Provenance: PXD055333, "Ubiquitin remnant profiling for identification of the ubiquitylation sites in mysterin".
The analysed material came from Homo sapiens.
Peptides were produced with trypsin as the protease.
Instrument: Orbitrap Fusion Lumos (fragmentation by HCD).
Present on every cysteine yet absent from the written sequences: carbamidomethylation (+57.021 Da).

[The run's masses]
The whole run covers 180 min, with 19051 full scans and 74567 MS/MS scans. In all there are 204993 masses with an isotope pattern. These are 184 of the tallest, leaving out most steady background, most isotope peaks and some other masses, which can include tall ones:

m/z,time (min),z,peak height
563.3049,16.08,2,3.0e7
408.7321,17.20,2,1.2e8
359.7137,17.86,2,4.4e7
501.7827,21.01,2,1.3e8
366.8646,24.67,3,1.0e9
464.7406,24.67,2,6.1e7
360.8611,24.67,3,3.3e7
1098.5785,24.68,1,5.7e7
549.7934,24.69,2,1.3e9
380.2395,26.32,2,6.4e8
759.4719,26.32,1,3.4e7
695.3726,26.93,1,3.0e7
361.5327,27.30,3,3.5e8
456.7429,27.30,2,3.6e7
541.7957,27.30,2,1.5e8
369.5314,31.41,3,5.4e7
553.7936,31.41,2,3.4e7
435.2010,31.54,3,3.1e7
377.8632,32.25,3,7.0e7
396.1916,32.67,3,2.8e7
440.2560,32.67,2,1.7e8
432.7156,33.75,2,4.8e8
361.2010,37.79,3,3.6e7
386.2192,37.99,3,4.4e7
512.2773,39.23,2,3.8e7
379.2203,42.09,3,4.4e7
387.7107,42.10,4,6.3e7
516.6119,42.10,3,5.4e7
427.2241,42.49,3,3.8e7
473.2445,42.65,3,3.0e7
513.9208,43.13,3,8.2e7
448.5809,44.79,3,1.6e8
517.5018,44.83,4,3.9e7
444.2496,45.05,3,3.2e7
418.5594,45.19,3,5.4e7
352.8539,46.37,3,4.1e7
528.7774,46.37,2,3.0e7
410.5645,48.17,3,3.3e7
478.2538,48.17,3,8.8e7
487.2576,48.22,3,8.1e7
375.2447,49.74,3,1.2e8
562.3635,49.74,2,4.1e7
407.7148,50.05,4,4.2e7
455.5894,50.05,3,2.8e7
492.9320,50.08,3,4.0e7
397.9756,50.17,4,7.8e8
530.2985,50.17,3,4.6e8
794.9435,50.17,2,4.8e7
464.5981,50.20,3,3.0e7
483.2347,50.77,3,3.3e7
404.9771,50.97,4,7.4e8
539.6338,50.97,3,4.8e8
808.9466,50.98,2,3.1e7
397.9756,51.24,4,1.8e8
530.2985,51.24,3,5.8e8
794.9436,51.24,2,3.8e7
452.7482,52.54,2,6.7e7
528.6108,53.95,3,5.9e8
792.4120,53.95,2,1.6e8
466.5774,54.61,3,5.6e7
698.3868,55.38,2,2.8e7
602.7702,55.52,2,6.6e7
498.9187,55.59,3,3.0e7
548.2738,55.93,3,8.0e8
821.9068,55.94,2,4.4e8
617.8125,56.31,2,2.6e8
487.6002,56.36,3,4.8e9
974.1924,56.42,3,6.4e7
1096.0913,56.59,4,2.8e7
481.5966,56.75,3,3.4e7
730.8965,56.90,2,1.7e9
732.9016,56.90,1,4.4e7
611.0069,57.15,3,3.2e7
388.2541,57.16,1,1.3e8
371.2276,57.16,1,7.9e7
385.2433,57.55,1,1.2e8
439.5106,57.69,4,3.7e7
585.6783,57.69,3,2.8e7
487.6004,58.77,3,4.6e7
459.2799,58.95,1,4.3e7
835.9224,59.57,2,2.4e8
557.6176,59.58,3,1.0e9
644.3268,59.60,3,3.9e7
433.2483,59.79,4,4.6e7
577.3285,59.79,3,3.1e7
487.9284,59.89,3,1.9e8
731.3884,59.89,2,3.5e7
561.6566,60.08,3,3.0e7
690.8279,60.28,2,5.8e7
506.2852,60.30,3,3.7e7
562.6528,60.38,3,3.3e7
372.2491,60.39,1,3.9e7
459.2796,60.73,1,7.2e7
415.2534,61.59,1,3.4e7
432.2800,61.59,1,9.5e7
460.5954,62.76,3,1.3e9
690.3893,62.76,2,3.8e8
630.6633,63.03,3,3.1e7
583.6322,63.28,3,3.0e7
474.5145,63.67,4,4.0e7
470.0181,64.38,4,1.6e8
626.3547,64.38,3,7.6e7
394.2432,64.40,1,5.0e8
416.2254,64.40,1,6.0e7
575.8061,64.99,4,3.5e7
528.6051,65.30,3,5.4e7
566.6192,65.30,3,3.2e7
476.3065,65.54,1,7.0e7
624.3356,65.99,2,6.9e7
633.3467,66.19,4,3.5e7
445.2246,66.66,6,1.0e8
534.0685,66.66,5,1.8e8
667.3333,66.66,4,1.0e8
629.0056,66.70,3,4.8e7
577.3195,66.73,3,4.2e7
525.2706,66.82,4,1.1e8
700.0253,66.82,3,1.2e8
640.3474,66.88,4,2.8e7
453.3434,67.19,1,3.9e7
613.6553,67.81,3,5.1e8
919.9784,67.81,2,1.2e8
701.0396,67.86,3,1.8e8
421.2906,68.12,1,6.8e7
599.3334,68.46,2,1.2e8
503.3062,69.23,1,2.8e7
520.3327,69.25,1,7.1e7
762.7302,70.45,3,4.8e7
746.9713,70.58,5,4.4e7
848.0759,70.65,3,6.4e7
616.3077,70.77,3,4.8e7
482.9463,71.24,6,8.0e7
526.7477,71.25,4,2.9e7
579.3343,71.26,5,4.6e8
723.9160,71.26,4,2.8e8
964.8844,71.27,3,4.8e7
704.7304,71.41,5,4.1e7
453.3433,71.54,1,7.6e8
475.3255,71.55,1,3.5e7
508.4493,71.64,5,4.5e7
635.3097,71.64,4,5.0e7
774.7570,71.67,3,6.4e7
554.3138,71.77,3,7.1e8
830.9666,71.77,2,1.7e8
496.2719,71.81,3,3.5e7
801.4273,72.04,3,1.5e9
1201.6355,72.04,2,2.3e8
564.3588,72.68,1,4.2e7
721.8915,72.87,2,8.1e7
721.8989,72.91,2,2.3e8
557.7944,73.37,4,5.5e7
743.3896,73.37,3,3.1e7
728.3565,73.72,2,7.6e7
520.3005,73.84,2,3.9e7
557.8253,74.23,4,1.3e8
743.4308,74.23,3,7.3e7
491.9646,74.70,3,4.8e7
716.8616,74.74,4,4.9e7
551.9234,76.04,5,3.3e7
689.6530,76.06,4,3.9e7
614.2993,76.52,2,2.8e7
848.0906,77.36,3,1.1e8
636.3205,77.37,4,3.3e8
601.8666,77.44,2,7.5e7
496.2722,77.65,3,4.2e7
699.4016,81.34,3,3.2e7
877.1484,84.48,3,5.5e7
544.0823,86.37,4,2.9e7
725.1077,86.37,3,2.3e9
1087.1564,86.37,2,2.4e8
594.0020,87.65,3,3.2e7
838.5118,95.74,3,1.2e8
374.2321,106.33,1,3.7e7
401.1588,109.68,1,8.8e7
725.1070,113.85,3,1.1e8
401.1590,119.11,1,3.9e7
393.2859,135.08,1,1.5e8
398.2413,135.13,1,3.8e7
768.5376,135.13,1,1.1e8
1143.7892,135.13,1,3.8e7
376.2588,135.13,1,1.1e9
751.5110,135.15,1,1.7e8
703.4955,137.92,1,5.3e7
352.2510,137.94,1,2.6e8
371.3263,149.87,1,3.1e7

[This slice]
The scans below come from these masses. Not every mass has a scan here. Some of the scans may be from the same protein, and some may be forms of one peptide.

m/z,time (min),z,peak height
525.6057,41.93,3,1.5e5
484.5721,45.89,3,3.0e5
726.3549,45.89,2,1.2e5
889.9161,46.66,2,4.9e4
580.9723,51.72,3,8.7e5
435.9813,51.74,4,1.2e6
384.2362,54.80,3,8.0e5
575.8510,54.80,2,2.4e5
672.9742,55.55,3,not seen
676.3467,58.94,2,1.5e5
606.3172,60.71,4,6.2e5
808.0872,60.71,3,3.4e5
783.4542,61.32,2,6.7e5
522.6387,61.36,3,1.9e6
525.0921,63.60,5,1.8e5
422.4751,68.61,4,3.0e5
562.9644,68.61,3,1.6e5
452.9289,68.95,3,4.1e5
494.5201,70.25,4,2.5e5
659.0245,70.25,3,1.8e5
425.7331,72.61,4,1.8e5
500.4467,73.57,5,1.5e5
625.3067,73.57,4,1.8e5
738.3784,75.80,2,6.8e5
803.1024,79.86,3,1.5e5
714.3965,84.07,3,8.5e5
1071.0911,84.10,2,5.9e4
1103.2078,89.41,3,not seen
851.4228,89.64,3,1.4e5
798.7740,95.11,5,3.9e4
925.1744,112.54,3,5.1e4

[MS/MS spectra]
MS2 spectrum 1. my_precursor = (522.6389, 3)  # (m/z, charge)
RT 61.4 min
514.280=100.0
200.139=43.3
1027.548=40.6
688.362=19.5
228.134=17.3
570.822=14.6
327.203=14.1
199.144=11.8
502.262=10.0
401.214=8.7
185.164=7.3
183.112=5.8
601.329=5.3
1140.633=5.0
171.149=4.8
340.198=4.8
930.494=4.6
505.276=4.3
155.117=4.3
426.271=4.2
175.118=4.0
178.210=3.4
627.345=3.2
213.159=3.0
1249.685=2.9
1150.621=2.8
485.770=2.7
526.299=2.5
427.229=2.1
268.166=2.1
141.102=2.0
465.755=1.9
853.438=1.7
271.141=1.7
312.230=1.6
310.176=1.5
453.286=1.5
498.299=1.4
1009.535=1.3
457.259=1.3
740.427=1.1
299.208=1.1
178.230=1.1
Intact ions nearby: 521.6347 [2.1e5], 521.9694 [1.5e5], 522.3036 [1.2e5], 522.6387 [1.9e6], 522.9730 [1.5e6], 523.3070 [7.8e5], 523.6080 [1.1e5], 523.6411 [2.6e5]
Potential peptides:
#1 NLVVIPK(gg)SVTPER (0.99)
Source protein: Aldo-keto reductase family 1 member B1 (AKR1B1, P15121)
Fragment matches:
514.280=100.0 [y8 2+]
200.139=43.3 [a2]
1027.548=40.6 [y8]
688.362=19.5 [y6]
228.134=17.3 [b2]
570.822=14.6 [y9 2+]
327.203=14.1 [b3]
199.144=11.8 [int. VV]
502.262=10.0 [y4]
401.214=8.7 [y3]
185.164=7.3 [int. LV-CO]
183.112=5.8 [unknown]
601.329=5.3 [y5]
1140.633=5.0 [y9]
171.149=4.8 [int. VV-CO]
340.198=4.8 [int. PK(gg)]
930.494=4.6 [y7]
505.276=4.3 [y8-H2O 2+]
155.117=4.3 [unknown]
426.271=4.2 [b4]
175.118=4.0 [y1]
178.210=3.4 [unknown]
627.345=3.2 [int. PK(gg)SVT]
213.159=3.0 [int. LV]
1249.685=2.9 [unknown]
1150.621=2.8 [unknown]
485.770=2.7 [unknown]
526.299=2.5 [int. PK(gg)SV]
427.229=2.1 [int. PK(gg)S]
268.166=2.1 [unknown]
141.102=2.0 [unknown]
465.755=1.9 [y7 2+]
853.438=1.7 [unknown]
271.141=1.7 [unknown]
312.230=1.6 [int. LVV]
310.176=1.5 [b3-NH3]
453.286=1.5 [unknown]
498.299=1.4 [unknown]
1009.535=1.3 [y8-H2O]
457.259=1.3 [unknown]
740.427=1.1 [unknown]
299.208=1.1 [a3]
178.230=1.1 [unknown]

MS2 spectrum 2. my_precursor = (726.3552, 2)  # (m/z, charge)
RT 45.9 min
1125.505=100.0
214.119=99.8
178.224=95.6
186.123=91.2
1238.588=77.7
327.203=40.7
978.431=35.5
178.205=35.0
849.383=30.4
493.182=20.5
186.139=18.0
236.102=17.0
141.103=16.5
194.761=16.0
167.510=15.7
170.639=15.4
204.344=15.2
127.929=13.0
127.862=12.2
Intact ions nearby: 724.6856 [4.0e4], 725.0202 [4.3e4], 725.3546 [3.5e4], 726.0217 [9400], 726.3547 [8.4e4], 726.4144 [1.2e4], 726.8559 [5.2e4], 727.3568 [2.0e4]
Potential peptides:
#1 NVIFEDEEK(gg)SK (0.70)
#2 NVIFEDEEKSK(gg) (0.15)
Positional isomers that this scan does not fully resolve.
Source protein: ADP-ribosylation factor-binding protein GGA1 (GGA1, Q9UJY5)
Fragment matches, taking the likeliest candidate:
1125.505=100.0 [y8]
214.119=99.8 [b2]
178.224=95.6 [unknown]
186.123=91.2 [a2]
1238.588=77.7 [y9]
327.203=40.7 [b3]
978.431=35.5 [y7]
178.205=35.0 [unknown]
849.383=30.4 [unknown]
493.182=20.5 [unknown]
186.139=18.0 [unknown]
236.102=17.0 [unknown]
141.103=16.5 [unknown]
194.761=16.0 [unknown]
167.510=15.7 [unknown]
170.639=15.4 [unknown]
204.344=15.2 [unknown]
127.929=13.0 [unknown]
127.862=12.2 [unknown]

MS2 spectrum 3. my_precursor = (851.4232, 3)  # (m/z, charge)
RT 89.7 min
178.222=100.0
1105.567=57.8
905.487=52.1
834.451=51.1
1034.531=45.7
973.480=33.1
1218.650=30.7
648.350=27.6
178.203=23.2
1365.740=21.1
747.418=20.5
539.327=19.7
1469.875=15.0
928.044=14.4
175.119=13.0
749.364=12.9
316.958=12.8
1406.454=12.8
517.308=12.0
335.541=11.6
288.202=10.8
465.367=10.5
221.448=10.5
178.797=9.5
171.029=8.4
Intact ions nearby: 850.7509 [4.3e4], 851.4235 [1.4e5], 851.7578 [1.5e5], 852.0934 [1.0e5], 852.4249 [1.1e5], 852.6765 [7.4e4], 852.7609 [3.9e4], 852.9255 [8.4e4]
Potential peptides:
#1 CIK(gg)NDATAQAFLAEASVMTQLR (0.99)
Source protein: Tyrosine-protein kinase CSK (CSK, P41240)
Fragment matches:
178.222=100.0 [unknown]
1105.567=57.8 [y10]
905.487=52.1 [y8]
834.451=51.1 [y7]
1034.531=45.7 [y9]
973.480=33.1 [unknown]
1218.650=30.7 [y11]
648.350=27.6 [y5]
178.203=23.2 [unknown]
1365.740=21.1 [unknown]
747.418=20.5 [y6]
539.327=19.7 [unknown]
1469.875=15.0 [unknown]
928.044=14.4 [unknown]
175.119=13.0 [y1]
749.364=12.9 [unknown]
316.958=12.8 [unknown]
1406.454=12.8 [unknown]
517.308=12.0 [y4]
335.541=11.6 [unknown]
288.202=10.8 [y2]
465.367=10.5 [unknown]
221.448=10.5 [unknown]
178.797=9.5 [unknown]
171.029=8.4 [unknown]

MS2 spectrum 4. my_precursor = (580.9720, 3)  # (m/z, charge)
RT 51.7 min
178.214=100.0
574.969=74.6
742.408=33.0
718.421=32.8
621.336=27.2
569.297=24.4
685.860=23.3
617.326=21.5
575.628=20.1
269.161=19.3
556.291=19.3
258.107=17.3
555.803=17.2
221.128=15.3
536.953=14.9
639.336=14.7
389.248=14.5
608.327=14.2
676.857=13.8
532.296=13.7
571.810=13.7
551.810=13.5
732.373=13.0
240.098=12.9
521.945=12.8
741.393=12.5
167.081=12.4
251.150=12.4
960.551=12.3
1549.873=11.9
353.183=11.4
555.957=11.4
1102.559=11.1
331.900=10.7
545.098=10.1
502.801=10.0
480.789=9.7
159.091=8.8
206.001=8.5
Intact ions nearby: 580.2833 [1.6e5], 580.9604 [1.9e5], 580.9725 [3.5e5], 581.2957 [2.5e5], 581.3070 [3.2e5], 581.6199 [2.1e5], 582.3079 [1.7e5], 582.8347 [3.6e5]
Potential peptides:
#1 EQLEHIK(gg)THELHL (0.90)
Source protein: Tyrosine-protein kinase CSK (CSK, P41240)
Fragment matches:
178.214=100.0 [unknown]
574.969=74.6 [parent-H2O 3+]
742.408=33.0 [y11 2+]
718.421=32.8 [unknown]
621.336=27.2 [y9 2+]
569.297=24.4 [unknown]
685.860=23.3 [y10 2+]
617.326=21.5 [unknown]
575.628=20.1 [unknown]
269.161=19.3 [y2]
556.291=19.3 [unknown]
258.107=17.3 [b2]
555.803=17.2 [unknown]
221.128=15.3 [unknown]
536.953=14.9 [unknown]
639.336=14.7 [unknown]
389.248=14.5 [unknown]
608.327=14.2 [unknown]
676.857=13.8 [y10-H2O 2+]
532.296=13.7 [unknown]
571.810=13.7 [unknown]
551.810=13.5 [unknown]
732.373=13.0 [b6-H2O]
240.098=12.9 [b2-H2O]
521.945=12.8 [unknown]
741.393=12.5 [unknown]
167.081=12.4 [unknown]
251.150=12.4 [y2-H2O]
960.551=12.3 [unknown]
1549.873=11.9 [unknown]
353.183=11.4 [b3-H2O]
555.957=11.4 [unknown]
1102.559=11.1 [unknown]
331.900=10.7 [unknown]
545.098=10.1 [unknown]
502.801=10.0 [unknown]
480.789=9.7 [unknown]
159.091=8.8 [unknown]
206.001=8.5 [unknown]

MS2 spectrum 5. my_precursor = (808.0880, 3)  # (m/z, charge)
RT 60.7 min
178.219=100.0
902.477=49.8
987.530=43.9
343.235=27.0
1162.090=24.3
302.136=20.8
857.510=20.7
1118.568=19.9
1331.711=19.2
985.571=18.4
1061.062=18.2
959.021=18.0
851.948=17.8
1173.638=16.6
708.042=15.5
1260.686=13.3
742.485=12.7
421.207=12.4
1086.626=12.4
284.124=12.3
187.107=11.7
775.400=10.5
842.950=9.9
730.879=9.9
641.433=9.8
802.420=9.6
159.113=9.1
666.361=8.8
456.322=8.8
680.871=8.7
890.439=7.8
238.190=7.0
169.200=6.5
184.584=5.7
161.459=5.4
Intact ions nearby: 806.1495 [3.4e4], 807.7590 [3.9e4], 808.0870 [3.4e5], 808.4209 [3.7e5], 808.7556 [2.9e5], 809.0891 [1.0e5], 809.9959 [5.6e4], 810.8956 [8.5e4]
Potential peptides:
#1 VSDFGLTK(gg)EASSTQDTGKLPVK (0.99)
Source protein: Tyrosine-protein kinase CSK (CSK, P41240)
Fragment matches:
178.219=100.0 [unknown]
902.477=49.8 [y16 2+]
987.530=43.9 [y18 2+]
343.235=27.0 [y3]
1162.090=24.3 [y21 2+]
302.136=20.8 [b3]
857.510=20.7 [y8]
1118.568=19.9 [y20 2+]
1331.711=19.2 [y13]
985.571=18.4 [y9]
1061.062=18.2 [y19 2+]
959.021=18.0 [y17 2+]
851.948=17.8 [y15 2+]
1173.638=16.6 [y11]
708.042=15.5 [unknown]
1260.686=13.3 [y12]
742.485=12.7 [y7]
421.207=12.4 [unknown]
1086.626=12.4 [y10]
284.124=12.3 [b3-H2O]
187.107=11.7 [b2]
775.400=10.5 [unknown]
842.950=9.9 [y15-H2O 2+]
730.879=9.9 [y14 2+]
641.433=9.8 [y6]
802.420=9.6 [parent-NH3 3+]
159.113=9.1 [a2]
666.361=8.8 [y13 2+]
456.322=8.8 [y4]
680.871=8.7 [unknown]
890.439=7.8 [unknown]
238.190=7.0 [unknown]
169.200=6.5 [unknown]
184.584=5.7 [unknown]
161.459=5.4 [unknown]

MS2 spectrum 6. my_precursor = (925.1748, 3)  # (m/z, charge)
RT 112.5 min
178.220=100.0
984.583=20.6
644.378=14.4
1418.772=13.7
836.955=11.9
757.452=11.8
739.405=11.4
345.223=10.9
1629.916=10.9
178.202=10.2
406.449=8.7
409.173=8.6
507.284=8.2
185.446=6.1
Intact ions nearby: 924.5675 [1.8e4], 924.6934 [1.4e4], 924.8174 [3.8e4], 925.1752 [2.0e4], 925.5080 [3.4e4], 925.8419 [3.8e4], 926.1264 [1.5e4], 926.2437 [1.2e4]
Potential peptides:
#1 AFSTPK(gg)GQTLPLGFMVNLLALDGLR (0.60)
Source protein: SAC3 domain-containing protein 1 (SAC3D1, A6NKF1), if the peptide is right
Fragment matches:
178.220=100.0 [unknown]
984.583=20.6 [y9]
644.378=14.4 [y6]
1418.772=13.7 [y13]
836.955=11.9 [unknown]
757.452=11.8 [y7]
739.405=11.4 [int. PK(gg)GQTL]
345.223=10.9 [y3]
1629.916=10.9 [unknown]
178.202=10.2 [unknown]
406.449=8.7 [unknown]
409.173=8.6 [unknown]
507.284=8.2 [unknown]
185.446=6.1 [unknown]

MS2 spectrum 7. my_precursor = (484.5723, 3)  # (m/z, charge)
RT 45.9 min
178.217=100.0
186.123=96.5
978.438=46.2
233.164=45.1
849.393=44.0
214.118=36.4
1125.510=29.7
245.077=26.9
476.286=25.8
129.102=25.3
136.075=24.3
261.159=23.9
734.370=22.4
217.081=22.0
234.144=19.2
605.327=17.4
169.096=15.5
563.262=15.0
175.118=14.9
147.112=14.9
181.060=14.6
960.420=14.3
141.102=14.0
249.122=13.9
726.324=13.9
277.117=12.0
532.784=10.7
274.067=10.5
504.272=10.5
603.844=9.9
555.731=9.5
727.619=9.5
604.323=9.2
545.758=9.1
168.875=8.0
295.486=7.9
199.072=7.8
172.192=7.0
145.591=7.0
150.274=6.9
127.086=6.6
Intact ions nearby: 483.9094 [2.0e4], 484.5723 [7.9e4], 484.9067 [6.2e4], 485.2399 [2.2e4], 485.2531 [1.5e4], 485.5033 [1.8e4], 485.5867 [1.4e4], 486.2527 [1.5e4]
Potential peptides:
#1 NVIFEDEEK(gg)SK (0.99)
Source protein: ADP-ribosylation factor-binding protein GGA1 (GGA1, Q9UJY5)
Fragment matches:
178.217=100.0 [unknown]
186.123=96.5 [a2]
978.438=46.2 [y7]
233.164=45.1 [int. IF-CO]
849.393=44.0 [y6]
214.118=36.4 [b2]
1125.510=29.7 [y8]
245.077=26.9 [int. ED]
476.286=25.8 [y3]
129.102=25.3 [y1-H2O]
136.075=24.3 [unknown]
261.159=23.9 [int. IF]
734.370=22.4 [y5]
217.081=22.0 [int. ED-CO]
234.144=19.2 [y2]
605.327=17.4 [y4]
169.096=15.5 [unknown]
563.262=15.0 [y8 2+]
175.118=14.9 [unknown]
147.112=14.9 [y1]
181.060=14.6 [unknown]
960.420=14.3 [y7-H2O]
141.102=14.0 [unknown]
249.122=13.9 [int. FE-CO]
726.324=13.9 [unknown]
277.117=12.0 [int. FE]
532.784=10.7 [unknown]
274.067=10.5 [unknown]
504.272=10.5 [unknown]
603.844=9.9 [unknown]
555.731=9.5 [unknown]
727.619=9.5 [unknown]
604.323=9.2 [unknown]
545.758=9.1 [unknown]
168.875=8.0 [unknown]
295.486=7.9 [unknown]
199.072=7.8 [unknown]
172.192=7.0 [unknown]
145.591=7.0 [unknown]
150.274=6.9 [unknown]
127.086=6.6 [unknown]

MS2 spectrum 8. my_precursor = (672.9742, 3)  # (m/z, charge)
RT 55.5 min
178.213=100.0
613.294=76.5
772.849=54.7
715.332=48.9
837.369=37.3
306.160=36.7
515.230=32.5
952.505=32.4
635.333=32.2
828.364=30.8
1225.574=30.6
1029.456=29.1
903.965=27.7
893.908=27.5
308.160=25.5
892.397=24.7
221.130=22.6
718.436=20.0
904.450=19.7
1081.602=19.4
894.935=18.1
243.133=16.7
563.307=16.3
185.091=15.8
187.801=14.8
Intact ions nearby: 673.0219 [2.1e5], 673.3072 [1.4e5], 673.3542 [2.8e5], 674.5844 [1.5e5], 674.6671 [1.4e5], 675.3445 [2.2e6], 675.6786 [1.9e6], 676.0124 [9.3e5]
Potential peptides:
#1 ETLEDGFPVHDGK(gg)GDMR (0.99)
Source protein: Heme oxygenase 2 (HMOX2, P30519)
Fragment matches:
178.213=100.0 [unknown]
613.294=76.5 [y10 2+]
772.849=54.7 [y13 2+]
715.332=48.9 [y12 2+]
837.369=37.3 [y14 2+]
306.160=36.7 [y2]
515.230=32.5 [y8 2+]
952.505=32.4 [unknown]
635.333=32.2 [unknown]
828.364=30.8 [y14-H2O 2+]
1225.574=30.6 [y10]
1029.456=29.1 [y8]
903.965=27.7 [unknown]
893.908=27.5 [y15 2+]
308.160=25.5 [unknown]
892.397=24.7 [y7]
221.130=22.6 [unknown]
718.436=20.0 [unknown]
904.450=19.7 [unknown]
1081.602=19.4 [unknown]
894.935=18.1 [unknown]
243.133=16.7 [int. LE]
563.307=16.3 [unknown]
185.091=15.8 [unknown]
187.801=14.8 [unknown]

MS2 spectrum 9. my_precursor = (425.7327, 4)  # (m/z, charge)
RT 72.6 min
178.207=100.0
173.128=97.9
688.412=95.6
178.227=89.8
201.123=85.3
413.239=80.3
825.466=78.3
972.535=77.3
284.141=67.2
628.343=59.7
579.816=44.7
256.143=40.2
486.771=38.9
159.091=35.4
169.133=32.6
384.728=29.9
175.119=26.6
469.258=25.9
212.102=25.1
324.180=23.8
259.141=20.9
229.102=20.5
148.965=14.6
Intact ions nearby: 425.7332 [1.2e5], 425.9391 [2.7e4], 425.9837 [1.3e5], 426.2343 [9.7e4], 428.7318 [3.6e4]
Potential peptides:
#1 LSLMPWFHGK(gg)ITR (0.99)
Source protein: Tyrosine-protein kinase CSK (CSK, P41240)
Fragment matches:
178.207=100.0 [unknown]
173.128=97.9 [a2]
688.412=95.6 [y5]
178.227=89.8 [unknown]
201.123=85.3 [b2]
413.239=80.3 [y6 2+]
825.466=78.3 [y6]
972.535=77.3 [y7]
284.141=67.2 [int. PW]
628.343=59.7 [y9 2+]
579.816=44.7 [y8 2+]
256.143=40.2 [int. PW-CO]
486.771=38.9 [y7 2+]
159.091=35.4 [immonium W]
169.133=32.6 [unknown]
384.728=29.9 [unknown]
175.119=26.6 [y1]
469.258=25.9 [unknown]
212.102=25.1 [unknown]
324.180=23.8 [unknown]
259.141=20.9 [y2-NH3]
229.102=20.5 [int. MP]
148.965=14.6 [unknown]

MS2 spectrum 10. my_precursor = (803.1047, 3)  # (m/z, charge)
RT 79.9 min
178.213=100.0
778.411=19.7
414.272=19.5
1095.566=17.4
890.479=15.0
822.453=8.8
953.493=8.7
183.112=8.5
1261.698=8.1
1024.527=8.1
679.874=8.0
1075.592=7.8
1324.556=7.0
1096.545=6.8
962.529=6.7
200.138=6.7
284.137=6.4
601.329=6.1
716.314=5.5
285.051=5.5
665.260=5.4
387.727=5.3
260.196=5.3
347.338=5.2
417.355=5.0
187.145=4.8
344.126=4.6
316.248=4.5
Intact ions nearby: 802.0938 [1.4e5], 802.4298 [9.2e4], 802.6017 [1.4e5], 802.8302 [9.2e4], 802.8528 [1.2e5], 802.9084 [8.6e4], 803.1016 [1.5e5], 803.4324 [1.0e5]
Potential peptides: no reliable match

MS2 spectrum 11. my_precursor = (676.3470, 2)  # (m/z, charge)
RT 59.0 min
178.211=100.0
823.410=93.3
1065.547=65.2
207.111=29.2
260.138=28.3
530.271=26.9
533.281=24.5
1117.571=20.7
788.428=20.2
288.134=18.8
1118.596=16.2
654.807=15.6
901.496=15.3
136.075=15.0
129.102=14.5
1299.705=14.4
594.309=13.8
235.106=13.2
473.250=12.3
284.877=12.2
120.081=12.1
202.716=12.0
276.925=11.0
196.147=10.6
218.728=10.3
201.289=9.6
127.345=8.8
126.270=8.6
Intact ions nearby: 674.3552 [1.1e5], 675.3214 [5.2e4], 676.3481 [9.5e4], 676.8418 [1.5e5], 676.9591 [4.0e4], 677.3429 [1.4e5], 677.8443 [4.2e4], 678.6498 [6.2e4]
Potential peptides:
#1 SFSELEEK(gg)IR (0.90)
Source protein: Serine/threonine-protein kinase ULK3 (ULK3, Q6PHR2)
Fragment matches:
178.211=100.0 [unknown]
823.410=93.3 [unknown]
1065.547=65.2 [unknown]
207.111=29.2 [a2]
260.138=28.3 [unknown]
530.271=26.9 [unknown]
533.281=24.5 [unknown]
1117.571=20.7 [y8]
788.428=20.2 [y5]
288.134=18.8 [unknown]
1118.596=16.2 [unknown]
654.807=15.6 [unknown]
901.496=15.3 [y6]
136.075=15.0 [unknown]
129.102=14.5 [unknown]
1299.705=14.4 [unknown]
594.309=13.8 [unknown]
235.106=13.2 [b2]
473.250=12.3 [unknown]
284.877=12.2 [unknown]
120.081=12.1 [immonium F]
202.716=12.0 [unknown]
276.925=11.0 [unknown]
196.147=10.6 [unknown]
218.728=10.3 [unknown]
201.289=9.6 [unknown]
127.345=8.8 [unknown]
126.270=8.6 [unknown]

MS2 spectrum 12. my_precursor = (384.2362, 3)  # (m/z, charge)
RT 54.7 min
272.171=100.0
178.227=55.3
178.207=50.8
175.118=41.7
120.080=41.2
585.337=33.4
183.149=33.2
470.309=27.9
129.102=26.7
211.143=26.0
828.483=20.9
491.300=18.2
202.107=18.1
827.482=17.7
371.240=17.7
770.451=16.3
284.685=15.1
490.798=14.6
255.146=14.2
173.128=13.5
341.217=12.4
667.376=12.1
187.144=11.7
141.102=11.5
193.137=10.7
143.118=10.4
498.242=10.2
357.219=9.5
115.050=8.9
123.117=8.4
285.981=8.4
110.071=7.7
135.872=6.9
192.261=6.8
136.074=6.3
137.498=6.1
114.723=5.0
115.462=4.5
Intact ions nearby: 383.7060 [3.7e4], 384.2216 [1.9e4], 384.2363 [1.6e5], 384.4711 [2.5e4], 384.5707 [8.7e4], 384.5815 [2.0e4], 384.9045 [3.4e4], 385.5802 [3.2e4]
Potential peptides:
#1 IPLK(gg)DVVPR (0.99)
Source protein: Tyrosine-protein kinase CSK (CSK, P41240)
Fragment matches:
272.171=100.0 [y2]
178.227=55.3 [unknown]
178.207=50.8 [unknown]
175.118=41.7 [y1]
120.080=41.2 [unknown]
585.337=33.4 [y5]
183.149=33.2 [a2]
470.309=27.9 [y4]
129.102=26.7 [unknown]
211.143=26.0 [b2]
828.483=20.9 [unknown]
491.300=18.2 [unknown]
202.107=18.1 [unknown]
827.482=17.7 [y6]
371.240=17.7 [y3]
770.451=16.3 [unknown]
284.685=15.1 [unknown]
490.798=14.6 [unknown]
255.146=14.2 [y2-NH3]
173.128=13.5 [unknown]
341.217=12.4 [unknown]
667.376=12.1 [int. PLK(gg)DV]
187.144=11.7 [unknown]
141.102=11.5 [unknown]
193.137=10.7 [b2-H2O]
143.118=10.4 [unknown]
498.242=10.2 [unknown]
357.219=9.5 [unknown]
115.050=8.9 [unknown]
123.117=8.4 [unknown]
285.981=8.4 [unknown]
110.071=7.7 [unknown]
135.872=6.9 [unknown]
192.261=6.8 [unknown]
136.074=6.3 [unknown]
137.498=6.1 [unknown]
114.723=5.0 [unknown]
115.462=4.5 [unknown]

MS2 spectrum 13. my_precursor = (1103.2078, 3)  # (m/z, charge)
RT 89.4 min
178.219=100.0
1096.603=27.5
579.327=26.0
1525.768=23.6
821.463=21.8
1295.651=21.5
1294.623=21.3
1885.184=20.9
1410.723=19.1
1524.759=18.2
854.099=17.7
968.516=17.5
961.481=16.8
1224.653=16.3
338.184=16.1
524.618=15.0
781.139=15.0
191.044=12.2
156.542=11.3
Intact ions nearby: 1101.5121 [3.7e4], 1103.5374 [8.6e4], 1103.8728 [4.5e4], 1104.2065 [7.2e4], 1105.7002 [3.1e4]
Potential peptides:
#1 LPSTGEGTQFYLFENVDNAQQFK(gg)QLYR (0.90)
Source protein: Heme oxygenase 2 (HMOX2, P30519)
Fragment matches:
178.219=100.0 [unknown]
1096.603=27.5 [y7]
579.327=26.0 [y4]
1525.768=23.6 [y11 isotope]
821.463=21.8 [y5]
1295.651=21.5 [unknown]
1294.623=21.3 [b12]
1885.184=20.9 [unknown]
1410.723=19.1 [unknown]
1524.759=18.2 [y11]
854.099=17.7 [unknown]
968.516=17.5 [unknown]
961.481=16.8 [unknown]
1224.653=16.3 [y8]
338.184=16.1 [y2]
524.618=15.0 [unknown]
781.139=15.0 [unknown]
191.044=12.2 [unknown]
156.542=11.3 [unknown]

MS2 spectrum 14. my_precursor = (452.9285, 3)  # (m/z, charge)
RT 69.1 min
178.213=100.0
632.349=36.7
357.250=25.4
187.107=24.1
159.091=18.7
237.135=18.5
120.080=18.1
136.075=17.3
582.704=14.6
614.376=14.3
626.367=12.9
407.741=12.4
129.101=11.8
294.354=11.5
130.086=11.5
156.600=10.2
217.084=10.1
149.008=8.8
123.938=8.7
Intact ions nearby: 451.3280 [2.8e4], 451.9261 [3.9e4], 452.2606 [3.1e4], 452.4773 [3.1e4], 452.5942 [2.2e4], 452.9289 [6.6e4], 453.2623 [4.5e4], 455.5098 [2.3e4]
Potential peptides:
#1 VHILYVGSMPLK (0.90)
Source protein: Exosome complex component CSL4 (EXOSC1, Q9Y3B2)
Fragment matches:
178.213=100.0 [unknown]
632.349=36.7 [y6]
357.250=25.4 [y3]
187.107=24.1 [unknown]
159.091=18.7 [unknown]
237.135=18.5 [b2]
120.080=18.1 [unknown]
136.075=17.3 [immonium Y]
582.704=14.6 [unknown]
614.376=14.3 [unknown]
626.367=12.9 [b5]
407.741=12.4 [unknown]
129.101=11.8 [y1-H2O]
294.354=11.5 [unknown]
130.086=11.5 [y1-NH3]
156.600=10.2 [unknown]
217.084=10.1 [unknown]
149.008=8.8 [unknown]
123.938=8.7 [unknown]

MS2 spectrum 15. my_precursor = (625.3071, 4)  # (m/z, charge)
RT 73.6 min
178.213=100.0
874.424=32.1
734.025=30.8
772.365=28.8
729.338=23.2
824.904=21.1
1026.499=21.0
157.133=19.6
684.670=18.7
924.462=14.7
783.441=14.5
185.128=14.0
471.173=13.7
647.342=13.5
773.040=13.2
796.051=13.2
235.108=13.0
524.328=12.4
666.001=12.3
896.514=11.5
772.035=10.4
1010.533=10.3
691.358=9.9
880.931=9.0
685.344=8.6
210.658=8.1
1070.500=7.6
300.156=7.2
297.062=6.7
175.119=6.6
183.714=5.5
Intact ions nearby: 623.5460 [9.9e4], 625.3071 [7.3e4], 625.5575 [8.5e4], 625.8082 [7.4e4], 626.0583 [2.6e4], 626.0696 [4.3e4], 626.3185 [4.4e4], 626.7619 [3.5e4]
Potential peptides:
#1 LADFGFAQHMSPWDEK(gg)HVLR (0.90)
Source protein: Serine/threonine-protein kinase ULK3 (ULK3, Q6PHR2)
Fragment matches:
178.213=100.0 [unknown]
874.424=32.1 [unknown]
734.025=30.8 [unknown]
772.365=28.8 [unknown]
729.338=23.2 [unknown]
824.904=21.1 [y12 2+]
1026.499=21.0 [y16 2+]
157.133=19.6 [a2]
684.670=18.7 [y16 3+]
924.462=14.7 [y14 2+]
783.441=14.5 [unknown]
185.128=14.0 [b2]
471.173=13.7 [unknown]
647.342=13.5 [y9 2+]
773.040=13.2 [unknown]
796.051=13.2 [unknown]
235.108=13.0 [unknown]
524.328=12.4 [y4]
666.001=12.3 [unknown]
896.514=11.5 [unknown]
772.035=10.4 [y18 3+]
1010.533=10.3 [y7]
691.358=9.9 [unknown]
880.931=9.0 [unknown]
685.344=8.6 [unknown]
210.658=8.1 [unknown]
1070.500=7.6 [unknown]
300.156=7.2 [b3]
297.062=6.7 [unknown]
175.119=6.6 [y1]
183.714=5.5 [unknown]

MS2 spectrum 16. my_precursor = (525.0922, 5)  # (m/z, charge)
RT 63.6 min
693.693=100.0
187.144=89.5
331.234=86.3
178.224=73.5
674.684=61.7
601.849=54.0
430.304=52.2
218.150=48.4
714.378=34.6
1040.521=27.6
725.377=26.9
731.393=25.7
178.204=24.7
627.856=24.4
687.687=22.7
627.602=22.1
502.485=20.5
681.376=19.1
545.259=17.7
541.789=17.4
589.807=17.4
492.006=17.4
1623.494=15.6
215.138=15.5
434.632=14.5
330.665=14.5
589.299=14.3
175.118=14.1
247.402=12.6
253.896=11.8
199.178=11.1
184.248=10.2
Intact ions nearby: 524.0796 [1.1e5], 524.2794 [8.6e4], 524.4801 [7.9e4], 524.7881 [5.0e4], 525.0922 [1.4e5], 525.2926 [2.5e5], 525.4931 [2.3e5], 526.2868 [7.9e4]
Potential peptides:
#1 ATEKDKVEIYK(gg)SFRPGDIVLAK (0.55)
#2 ATEKDK(gg)VEIYKSFRPGDIVLAK (0.25)
#3 ATEK(gg)DKVEIYKSFRPGDIVLAK (0.05)
Positional isomers that this scan does not fully resolve.
Source protein: Exosome complex component CSL4 (EXOSC1, Q9Y3B2)
Fragment matches, taking the likeliest candidate:
693.693=100.0 [b17 3+]
187.144=89.5 [unknown]
331.234=86.3 [y3]
178.224=73.5 [unknown]
674.684=61.7 [unknown]
601.849=54.0 [y11 2+]
430.304=52.2 [y4]
218.150=48.4 [y2]
714.378=34.6 [unknown]
1040.521=27.6 [unknown]
725.377=26.9 [unknown]
731.393=25.7 [b18 3+]
178.204=24.7 [unknown]
627.856=24.4 [unknown]
687.687=22.7 [unknown]
627.602=22.1 [unknown]
502.485=20.5 [unknown]
681.376=19.1 [unknown]
545.259=17.7 [b5]
541.789=17.4 [unknown]
589.807=17.4 [b10 2+ isotope]
492.006=17.4 [unknown]
1623.494=15.6 [unknown]
215.138=15.5 [unknown]
434.632=14.5 [unknown]
330.665=14.5 [unknown]
589.299=14.3 [b10 2+]
175.118=14.1 [unknown]
247.402=12.6 [unknown]
253.896=11.8 [unknown]
199.178=11.1 [unknown]
184.248=10.2 [unknown]

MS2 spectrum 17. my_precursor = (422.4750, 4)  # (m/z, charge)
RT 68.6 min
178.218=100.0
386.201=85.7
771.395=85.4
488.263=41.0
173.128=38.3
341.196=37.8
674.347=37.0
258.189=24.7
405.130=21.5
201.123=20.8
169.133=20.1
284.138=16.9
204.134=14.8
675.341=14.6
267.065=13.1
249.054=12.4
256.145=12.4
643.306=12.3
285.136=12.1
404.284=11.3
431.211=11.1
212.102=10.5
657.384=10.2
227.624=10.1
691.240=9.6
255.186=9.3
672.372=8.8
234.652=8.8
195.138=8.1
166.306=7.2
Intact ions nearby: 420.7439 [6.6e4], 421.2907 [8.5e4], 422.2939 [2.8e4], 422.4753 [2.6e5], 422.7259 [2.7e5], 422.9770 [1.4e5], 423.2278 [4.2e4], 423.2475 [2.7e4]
Potential peptides:
#1 AGTK(gg)LSLMPWFHGK (0.90)
Source protein: Tyrosine-protein kinase CSK (CSK, P41240)
Fragment matches:
178.218=100.0 [unknown]
386.201=85.7 [y6 2+]
771.395=85.4 [y6]
488.263=41.0 [y4]
173.128=38.3 [int. LS-CO]
341.196=37.8 [y3]
674.347=37.0 [y5]
258.189=24.7 [unknown]
405.130=21.5 [unknown]
201.123=20.8 [int. LS]
169.133=20.1 [unknown]
284.138=16.9 [int. PW]
204.134=14.8 [y2]
675.341=14.6 [unknown]
267.065=13.1 [unknown]
249.054=12.4 [unknown]
256.145=12.4 [int. PW-CO]
643.306=12.3 [unknown]
285.136=12.1 [int. FH]
404.284=11.3 [unknown]
431.211=11.1 [int. PWF]
212.102=10.5 [b3-H2O]
657.384=10.2 [unknown]
227.624=10.1 [b4-H2O 2+]
691.240=9.6 [unknown]
255.186=9.3 [unknown]
672.372=8.8 [b6]
234.652=8.8 [unknown]
195.138=8.1 [unknown]
166.306=7.2 [unknown]

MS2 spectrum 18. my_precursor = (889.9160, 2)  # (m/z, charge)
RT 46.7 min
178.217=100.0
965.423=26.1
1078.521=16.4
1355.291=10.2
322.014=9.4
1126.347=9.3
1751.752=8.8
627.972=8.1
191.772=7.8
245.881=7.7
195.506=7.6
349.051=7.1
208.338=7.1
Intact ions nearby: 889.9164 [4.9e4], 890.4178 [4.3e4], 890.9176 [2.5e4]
Potential peptides:
#1 AGSDGAK(gg)IGNCPFSQR (0.60)
Source protein: Chloride intracellular channel protein 1 (CLIC1, O00299), if the peptide is right
Fragment matches:
178.217=100.0 [unknown]
965.423=26.1 [y8]
1078.521=16.4 [y9]
1355.291=10.2 [unknown]
322.014=9.4 [unknown]
1126.347=9.3 [unknown]
1751.752=8.8 [unknown]
627.972=8.1 [unknown]
191.772=7.8 [unknown]
245.881=7.7 [unknown]
195.506=7.6 [unknown]
349.051=7.1 [unknown]
208.338=7.1 [unknown]

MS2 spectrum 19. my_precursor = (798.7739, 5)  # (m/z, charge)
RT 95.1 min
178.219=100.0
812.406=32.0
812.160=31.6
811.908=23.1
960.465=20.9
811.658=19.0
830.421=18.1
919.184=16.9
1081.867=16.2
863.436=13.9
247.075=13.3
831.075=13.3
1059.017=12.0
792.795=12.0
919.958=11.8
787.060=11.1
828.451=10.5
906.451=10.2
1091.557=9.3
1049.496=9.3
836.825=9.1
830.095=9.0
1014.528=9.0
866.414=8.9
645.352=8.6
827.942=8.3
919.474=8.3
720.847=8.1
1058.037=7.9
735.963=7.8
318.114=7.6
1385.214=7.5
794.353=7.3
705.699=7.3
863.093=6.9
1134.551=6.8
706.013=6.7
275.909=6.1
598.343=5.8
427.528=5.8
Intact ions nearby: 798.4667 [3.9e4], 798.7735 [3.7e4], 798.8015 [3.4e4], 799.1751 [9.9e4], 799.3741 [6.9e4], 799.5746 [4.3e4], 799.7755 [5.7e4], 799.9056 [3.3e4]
Potential peptides:
#1 MDAPDGCPPAVYEVMK(gg)NCWHLDAAMRPSFLQLR (0.90)
Source protein: Tyrosine-protein kinase CSK (CSK, P41240)
Fragment matches:
178.219=100.0 [unknown]
812.406=32.0 [unknown]
812.160=31.6 [unknown]
811.908=23.1 [unknown]
960.465=20.9 [y22 3+]
811.658=19.0 [unknown]
830.421=18.1 [unknown]
919.184=16.9 [unknown]
1081.867=16.2 [y26 3+]
863.436=13.9 [unknown]
247.075=13.3 [b2]
831.075=13.3 [unknown]
1059.017=12.0 [unknown]
792.795=12.0 [unknown]
919.958=11.8 [unknown]
787.060=11.1 [unknown]
828.451=10.5 [unknown]
906.451=10.2 [unknown]
1091.557=9.3 [unknown]
1049.496=9.3 [y17-NH3 2+]
836.825=9.1 [unknown]
830.095=9.0 [unknown]
1014.528=9.0 [unknown]
866.414=8.9 [unknown]
645.352=8.6 [y11 2+]
827.942=8.3 [y14 2+]
919.474=8.3 [unknown]
720.847=8.1 [unknown]
1058.037=7.9 [y17 2+]
735.963=7.8 [unknown]
318.114=7.6 [b3]
1385.214=7.5 [unknown]
794.353=7.3 [unknown]
705.699=7.3 [unknown]
863.093=6.9 [y20 3+]
1134.551=6.8 [unknown]
706.013=6.7 [unknown]
275.909=6.1 [unknown]
598.343=5.8 [unknown]
427.528=5.8 [unknown]

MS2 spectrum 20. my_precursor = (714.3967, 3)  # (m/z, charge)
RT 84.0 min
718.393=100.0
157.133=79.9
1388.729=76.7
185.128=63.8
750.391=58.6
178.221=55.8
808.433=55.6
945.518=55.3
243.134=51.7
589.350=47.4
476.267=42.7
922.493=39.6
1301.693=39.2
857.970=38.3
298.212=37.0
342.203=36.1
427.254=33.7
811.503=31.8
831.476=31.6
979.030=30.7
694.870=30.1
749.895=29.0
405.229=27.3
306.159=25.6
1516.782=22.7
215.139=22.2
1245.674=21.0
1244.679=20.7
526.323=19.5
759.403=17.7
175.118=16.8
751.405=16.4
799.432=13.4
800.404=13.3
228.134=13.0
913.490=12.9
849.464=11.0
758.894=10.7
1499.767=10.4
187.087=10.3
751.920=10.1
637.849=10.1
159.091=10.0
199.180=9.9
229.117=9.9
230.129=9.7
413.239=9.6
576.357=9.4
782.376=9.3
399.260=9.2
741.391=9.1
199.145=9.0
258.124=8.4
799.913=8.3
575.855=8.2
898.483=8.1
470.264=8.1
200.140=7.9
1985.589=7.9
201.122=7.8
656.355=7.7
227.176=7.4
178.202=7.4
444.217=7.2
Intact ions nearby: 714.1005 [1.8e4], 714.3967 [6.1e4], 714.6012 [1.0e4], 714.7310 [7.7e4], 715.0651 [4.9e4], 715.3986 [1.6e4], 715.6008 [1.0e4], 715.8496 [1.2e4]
Potential peptides:
#1 ALLEVVQSGGK(gg)NIELAVMR (0.99)
Source protein: Proteasome subunit alpha type-7 (PSMA7, O14818)
Fragment matches:
718.393=100.0 [y6]
157.133=79.9 [a2]
1388.729=76.7 [y12]
185.128=63.8 [b2]
750.391=58.6 [y13-NH3 2+]
178.221=55.8 [unknown]
808.433=55.6 [y14 2+]
945.518=55.3 [y8]
243.134=51.7 [int. LE]
589.350=47.4 [y5]
476.267=42.7 [y4]
922.493=39.6 [y16 2+]
1301.693=39.2 [y11]
857.970=38.3 [y15 2+]
298.212=37.0 [b3]
342.203=36.1 [int. LEV]
427.254=33.7 [b4]
811.503=31.8 [unknown]
831.476=31.6 [y7]
979.030=30.7 [y17 2+]
694.870=30.1 [y12 2+]
749.895=29.0 [y13-H2O 2+]
405.229=27.3 [y3]
306.159=25.6 [y2]
1516.782=22.7 [y13]
215.139=22.2 [int. LE-CO]
1245.674=21.0 [y10 isotope]
1244.679=20.7 [y10]
526.323=19.5 [b5]
759.403=17.7 [unknown]
175.118=16.8 [y1]
751.405=16.4 [unknown]
799.432=13.4 [y14-H2O 2+]
800.404=13.3 [unknown]
228.134=13.0 [int. VQ]
913.490=12.9 [y16-H2O 2+]
849.464=11.0 [unknown]
758.894=10.7 [y13 2+]
1499.767=10.4 [y13-NH3]
187.087=10.3 [unknown]
751.920=10.1 [unknown]
637.849=10.1 [unknown]
159.091=10.0 [unknown]
199.180=9.9 [int. LL-CO]
229.117=9.9 [int. EV]
230.129=9.7 [unknown]
413.239=9.6 [int. ELAV]
576.357=9.4 [unknown]
782.376=9.3 [unknown]
399.260=9.2 [a4]
741.391=9.1 [unknown]
199.145=9.0 [int. VV]
258.124=8.4 [unknown]
799.913=8.3 [y14-NH3 2+]
575.855=8.2 [unknown]
898.483=8.1 [unknown]
470.264=8.1 [int. NIEL]
200.140=7.9 [int. VQ-CO]
1985.589=7.9 [unknown]
201.122=7.8 [int. EV-CO]
656.355=7.7 [unknown]
227.176=7.4 [int. LL]
178.202=7.4 [unknown]
444.217=7.2 [int. SGGK(gg)]

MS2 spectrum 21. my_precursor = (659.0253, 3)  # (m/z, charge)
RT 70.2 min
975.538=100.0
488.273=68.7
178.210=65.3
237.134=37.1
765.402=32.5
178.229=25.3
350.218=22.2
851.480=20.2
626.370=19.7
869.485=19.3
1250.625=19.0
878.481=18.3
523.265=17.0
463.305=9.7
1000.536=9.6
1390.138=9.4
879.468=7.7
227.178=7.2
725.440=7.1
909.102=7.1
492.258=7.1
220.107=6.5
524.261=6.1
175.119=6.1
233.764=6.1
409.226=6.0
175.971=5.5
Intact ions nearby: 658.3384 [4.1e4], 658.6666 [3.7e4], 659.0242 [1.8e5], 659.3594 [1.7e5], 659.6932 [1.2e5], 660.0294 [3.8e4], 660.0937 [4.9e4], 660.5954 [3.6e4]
Against scan 14, this peptide measures about 618.29 Da heavier. The peaks in common include that scan's b2 and b5. Moved by the same mass: scan 14's y3 to 975.54 (y7 here), y6 to 1250.63 (y10 here).
Potential peptides:
#1 VHILYVGSMPLK(gg)NSFR (0.99)
Source protein: Exosome complex component CSL4 (EXOSC1, Q9Y3B2)
Fragment matches:
975.538=100.0 [y7]
488.273=68.7 [y7 2+]
178.210=65.3 [unknown]
237.134=37.1 [b2]
765.402=32.5 [y5]
178.229=25.3 [unknown]
350.218=22.2 [b3]
851.480=20.2 [b8-H2O]
626.370=19.7 [b5]
869.485=19.3 [b8]
1250.625=19.0 [y10]
878.481=18.3 [y6]
523.265=17.0 [y4]
463.305=9.7 [b4]
1000.536=9.6 [b9]
1390.138=9.4 [unknown]
879.468=7.7 [unknown]
227.178=7.2 [unknown]
725.440=7.1 [b6]
909.102=7.1 [unknown]
492.258=7.1 [unknown]
220.107=6.5 [unknown]
524.261=6.1 [unknown]
175.119=6.1 [y1]
233.764=6.1 [unknown]
409.226=6.0 [y3]
175.971=5.5 [unknown]

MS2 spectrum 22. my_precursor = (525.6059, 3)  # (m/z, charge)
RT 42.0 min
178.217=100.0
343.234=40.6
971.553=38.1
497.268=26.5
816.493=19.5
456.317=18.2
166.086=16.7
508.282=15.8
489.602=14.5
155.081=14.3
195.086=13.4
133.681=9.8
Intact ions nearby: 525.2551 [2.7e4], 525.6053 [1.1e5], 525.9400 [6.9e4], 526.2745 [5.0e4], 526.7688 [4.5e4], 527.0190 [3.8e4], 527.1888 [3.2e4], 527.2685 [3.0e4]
Potential peptides:
#1 EASSTQDTGK(gg)LPVK (0.60)
Source protein: Tyrosine-protein kinase CSK (CSK, P41240), if the peptide is right
Fragment matches:
178.217=100.0 [unknown]
343.234=40.6 [y3]
971.553=38.1 [y8]
497.268=26.5 [unknown]
816.493=19.5 [unknown]
456.317=18.2 [y4]
166.086=16.7 [unknown]
508.282=15.8 [unknown]
489.602=14.5 [unknown]
155.081=14.3 [unknown]
195.086=13.4 [unknown]
133.681=9.8 [unknown]

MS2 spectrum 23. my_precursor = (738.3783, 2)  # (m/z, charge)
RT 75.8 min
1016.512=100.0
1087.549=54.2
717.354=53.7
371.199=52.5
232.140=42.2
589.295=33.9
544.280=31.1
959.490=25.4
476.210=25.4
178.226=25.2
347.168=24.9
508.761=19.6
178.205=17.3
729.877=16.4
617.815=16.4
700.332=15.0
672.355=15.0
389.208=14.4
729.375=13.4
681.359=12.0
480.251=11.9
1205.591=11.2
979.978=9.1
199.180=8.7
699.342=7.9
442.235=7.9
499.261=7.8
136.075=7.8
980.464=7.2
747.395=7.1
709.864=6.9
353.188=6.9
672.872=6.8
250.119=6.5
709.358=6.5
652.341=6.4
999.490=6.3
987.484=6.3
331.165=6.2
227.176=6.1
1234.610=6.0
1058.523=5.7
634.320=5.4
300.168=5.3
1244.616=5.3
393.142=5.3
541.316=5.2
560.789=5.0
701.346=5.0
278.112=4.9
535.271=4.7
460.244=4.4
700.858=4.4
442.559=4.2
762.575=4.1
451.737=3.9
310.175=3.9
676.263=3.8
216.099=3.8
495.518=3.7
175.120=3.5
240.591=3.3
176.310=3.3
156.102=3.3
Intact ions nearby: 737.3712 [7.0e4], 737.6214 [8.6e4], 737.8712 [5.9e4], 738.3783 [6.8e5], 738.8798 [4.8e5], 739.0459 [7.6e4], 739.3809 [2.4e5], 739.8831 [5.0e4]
Potential peptides: none found

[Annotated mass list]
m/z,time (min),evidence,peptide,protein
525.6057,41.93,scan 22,EASSTQDTGK(gg)LPVK (uncertain),"CSK, if the peptide is right"
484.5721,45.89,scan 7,NVIFEDEEK(gg)SK,GGA1
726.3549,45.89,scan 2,NVIFEDEEK(gg)SK (site uncertain),GGA1
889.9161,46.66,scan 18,AGSDGAK(gg)IGNCPFSQR (uncertain),"CLIC1, if the peptide is right"
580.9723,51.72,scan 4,EQLEHIK(gg)THELHL,CSK
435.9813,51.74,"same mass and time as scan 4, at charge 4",EQLEHIK(gg)THELHL,CSK
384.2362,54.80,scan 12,IPLK(gg)DVVPR,CSK
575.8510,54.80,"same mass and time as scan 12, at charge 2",IPLK(gg)DVVPR,CSK
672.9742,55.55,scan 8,ETLEDGFPVHDGK(gg)GDMR,HMOX2
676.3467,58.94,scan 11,SFSELEEK(gg)IR,ULK3
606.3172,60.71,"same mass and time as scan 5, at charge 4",VSDFGLTK(gg)EASSTQDTGKLPVK,CSK
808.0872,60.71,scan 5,VSDFGLTK(gg)EASSTQDTGKLPVK,CSK
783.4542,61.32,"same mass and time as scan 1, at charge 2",NLVVIPK(gg)SVTPER,AKR1B1
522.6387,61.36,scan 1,NLVVIPK(gg)SVTPER,AKR1B1
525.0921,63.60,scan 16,ATEKDKVEIYK(gg)SFRPGDIVLAK (site uncertain),EXOSC1
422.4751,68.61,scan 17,AGTK(gg)LSLMPWFHGK,CSK
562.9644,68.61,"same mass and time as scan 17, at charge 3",AGTK(gg)LSLMPWFHGK,CSK
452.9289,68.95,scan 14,VHILYVGSMPLK,EXOSC1
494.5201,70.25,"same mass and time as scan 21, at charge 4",VHILYVGSMPLK(gg)NSFR,EXOSC1
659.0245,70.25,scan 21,VHILYVGSMPLK(gg)NSFR,EXOSC1
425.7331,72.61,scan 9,LSLMPWFHGK(gg)ITR,CSK
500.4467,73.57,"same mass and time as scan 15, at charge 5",LADFGFAQHMSPWDEK(gg)HVLR,ULK3
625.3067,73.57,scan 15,LADFGFAQHMSPWDEK(gg)HVLR,ULK3
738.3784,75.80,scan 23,unassigned,-
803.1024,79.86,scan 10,unassigned,-
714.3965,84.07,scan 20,ALLEVVQSGGK(gg)NIELAVMR,PSMA7
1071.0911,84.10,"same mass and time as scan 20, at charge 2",ALLEVVQSGGK(gg)NIELAVMR,PSMA7
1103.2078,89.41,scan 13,LPSTGEGTQFYLFENVDNAQQFK(gg)QLYR,HMOX2
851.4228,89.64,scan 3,CIK(gg)NDATAQAFLAEASVMTQLR,CSK
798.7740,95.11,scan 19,MDAPDGCPPAVYEVMK(gg)NCWHLDAAMRPSFLQLR,CSK
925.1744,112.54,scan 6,AFSTPK(gg)GQTLPLGFMVNLLALDGLR (uncertain),"SAC3D1, if the peptide is right"

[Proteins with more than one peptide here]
- Scans 3, 4, 5, 9, 12, 17 and 19: 7 peptides of Tyrosine-protein kinase CSK (CSK, P41240). These scans cover residues 73-89, 223-244, 330-351, 390-398 and 405-450 of its 450 residues. Scan 22 may belong here too.
- Scans 8 and 13: 2 peptides of Heme oxygenase 2 (HMOX2, P30519). These scans cover residues 177-203 and 247-263 of its 316 residues.
- Scans 11 and 15: 2 peptides of Serine/threonine-protein kinase ULK3 (ULK3, Q6PHR2). These scans cover residues 155-174 and 217-226 of its 472 residues.
- Scans 14, 16 and 21: 3 peptides of Exosome complex component CSL4 (EXOSC1, Q9Y3B2). These scans cover residues 85-100 and 110-131 of its 195 residues.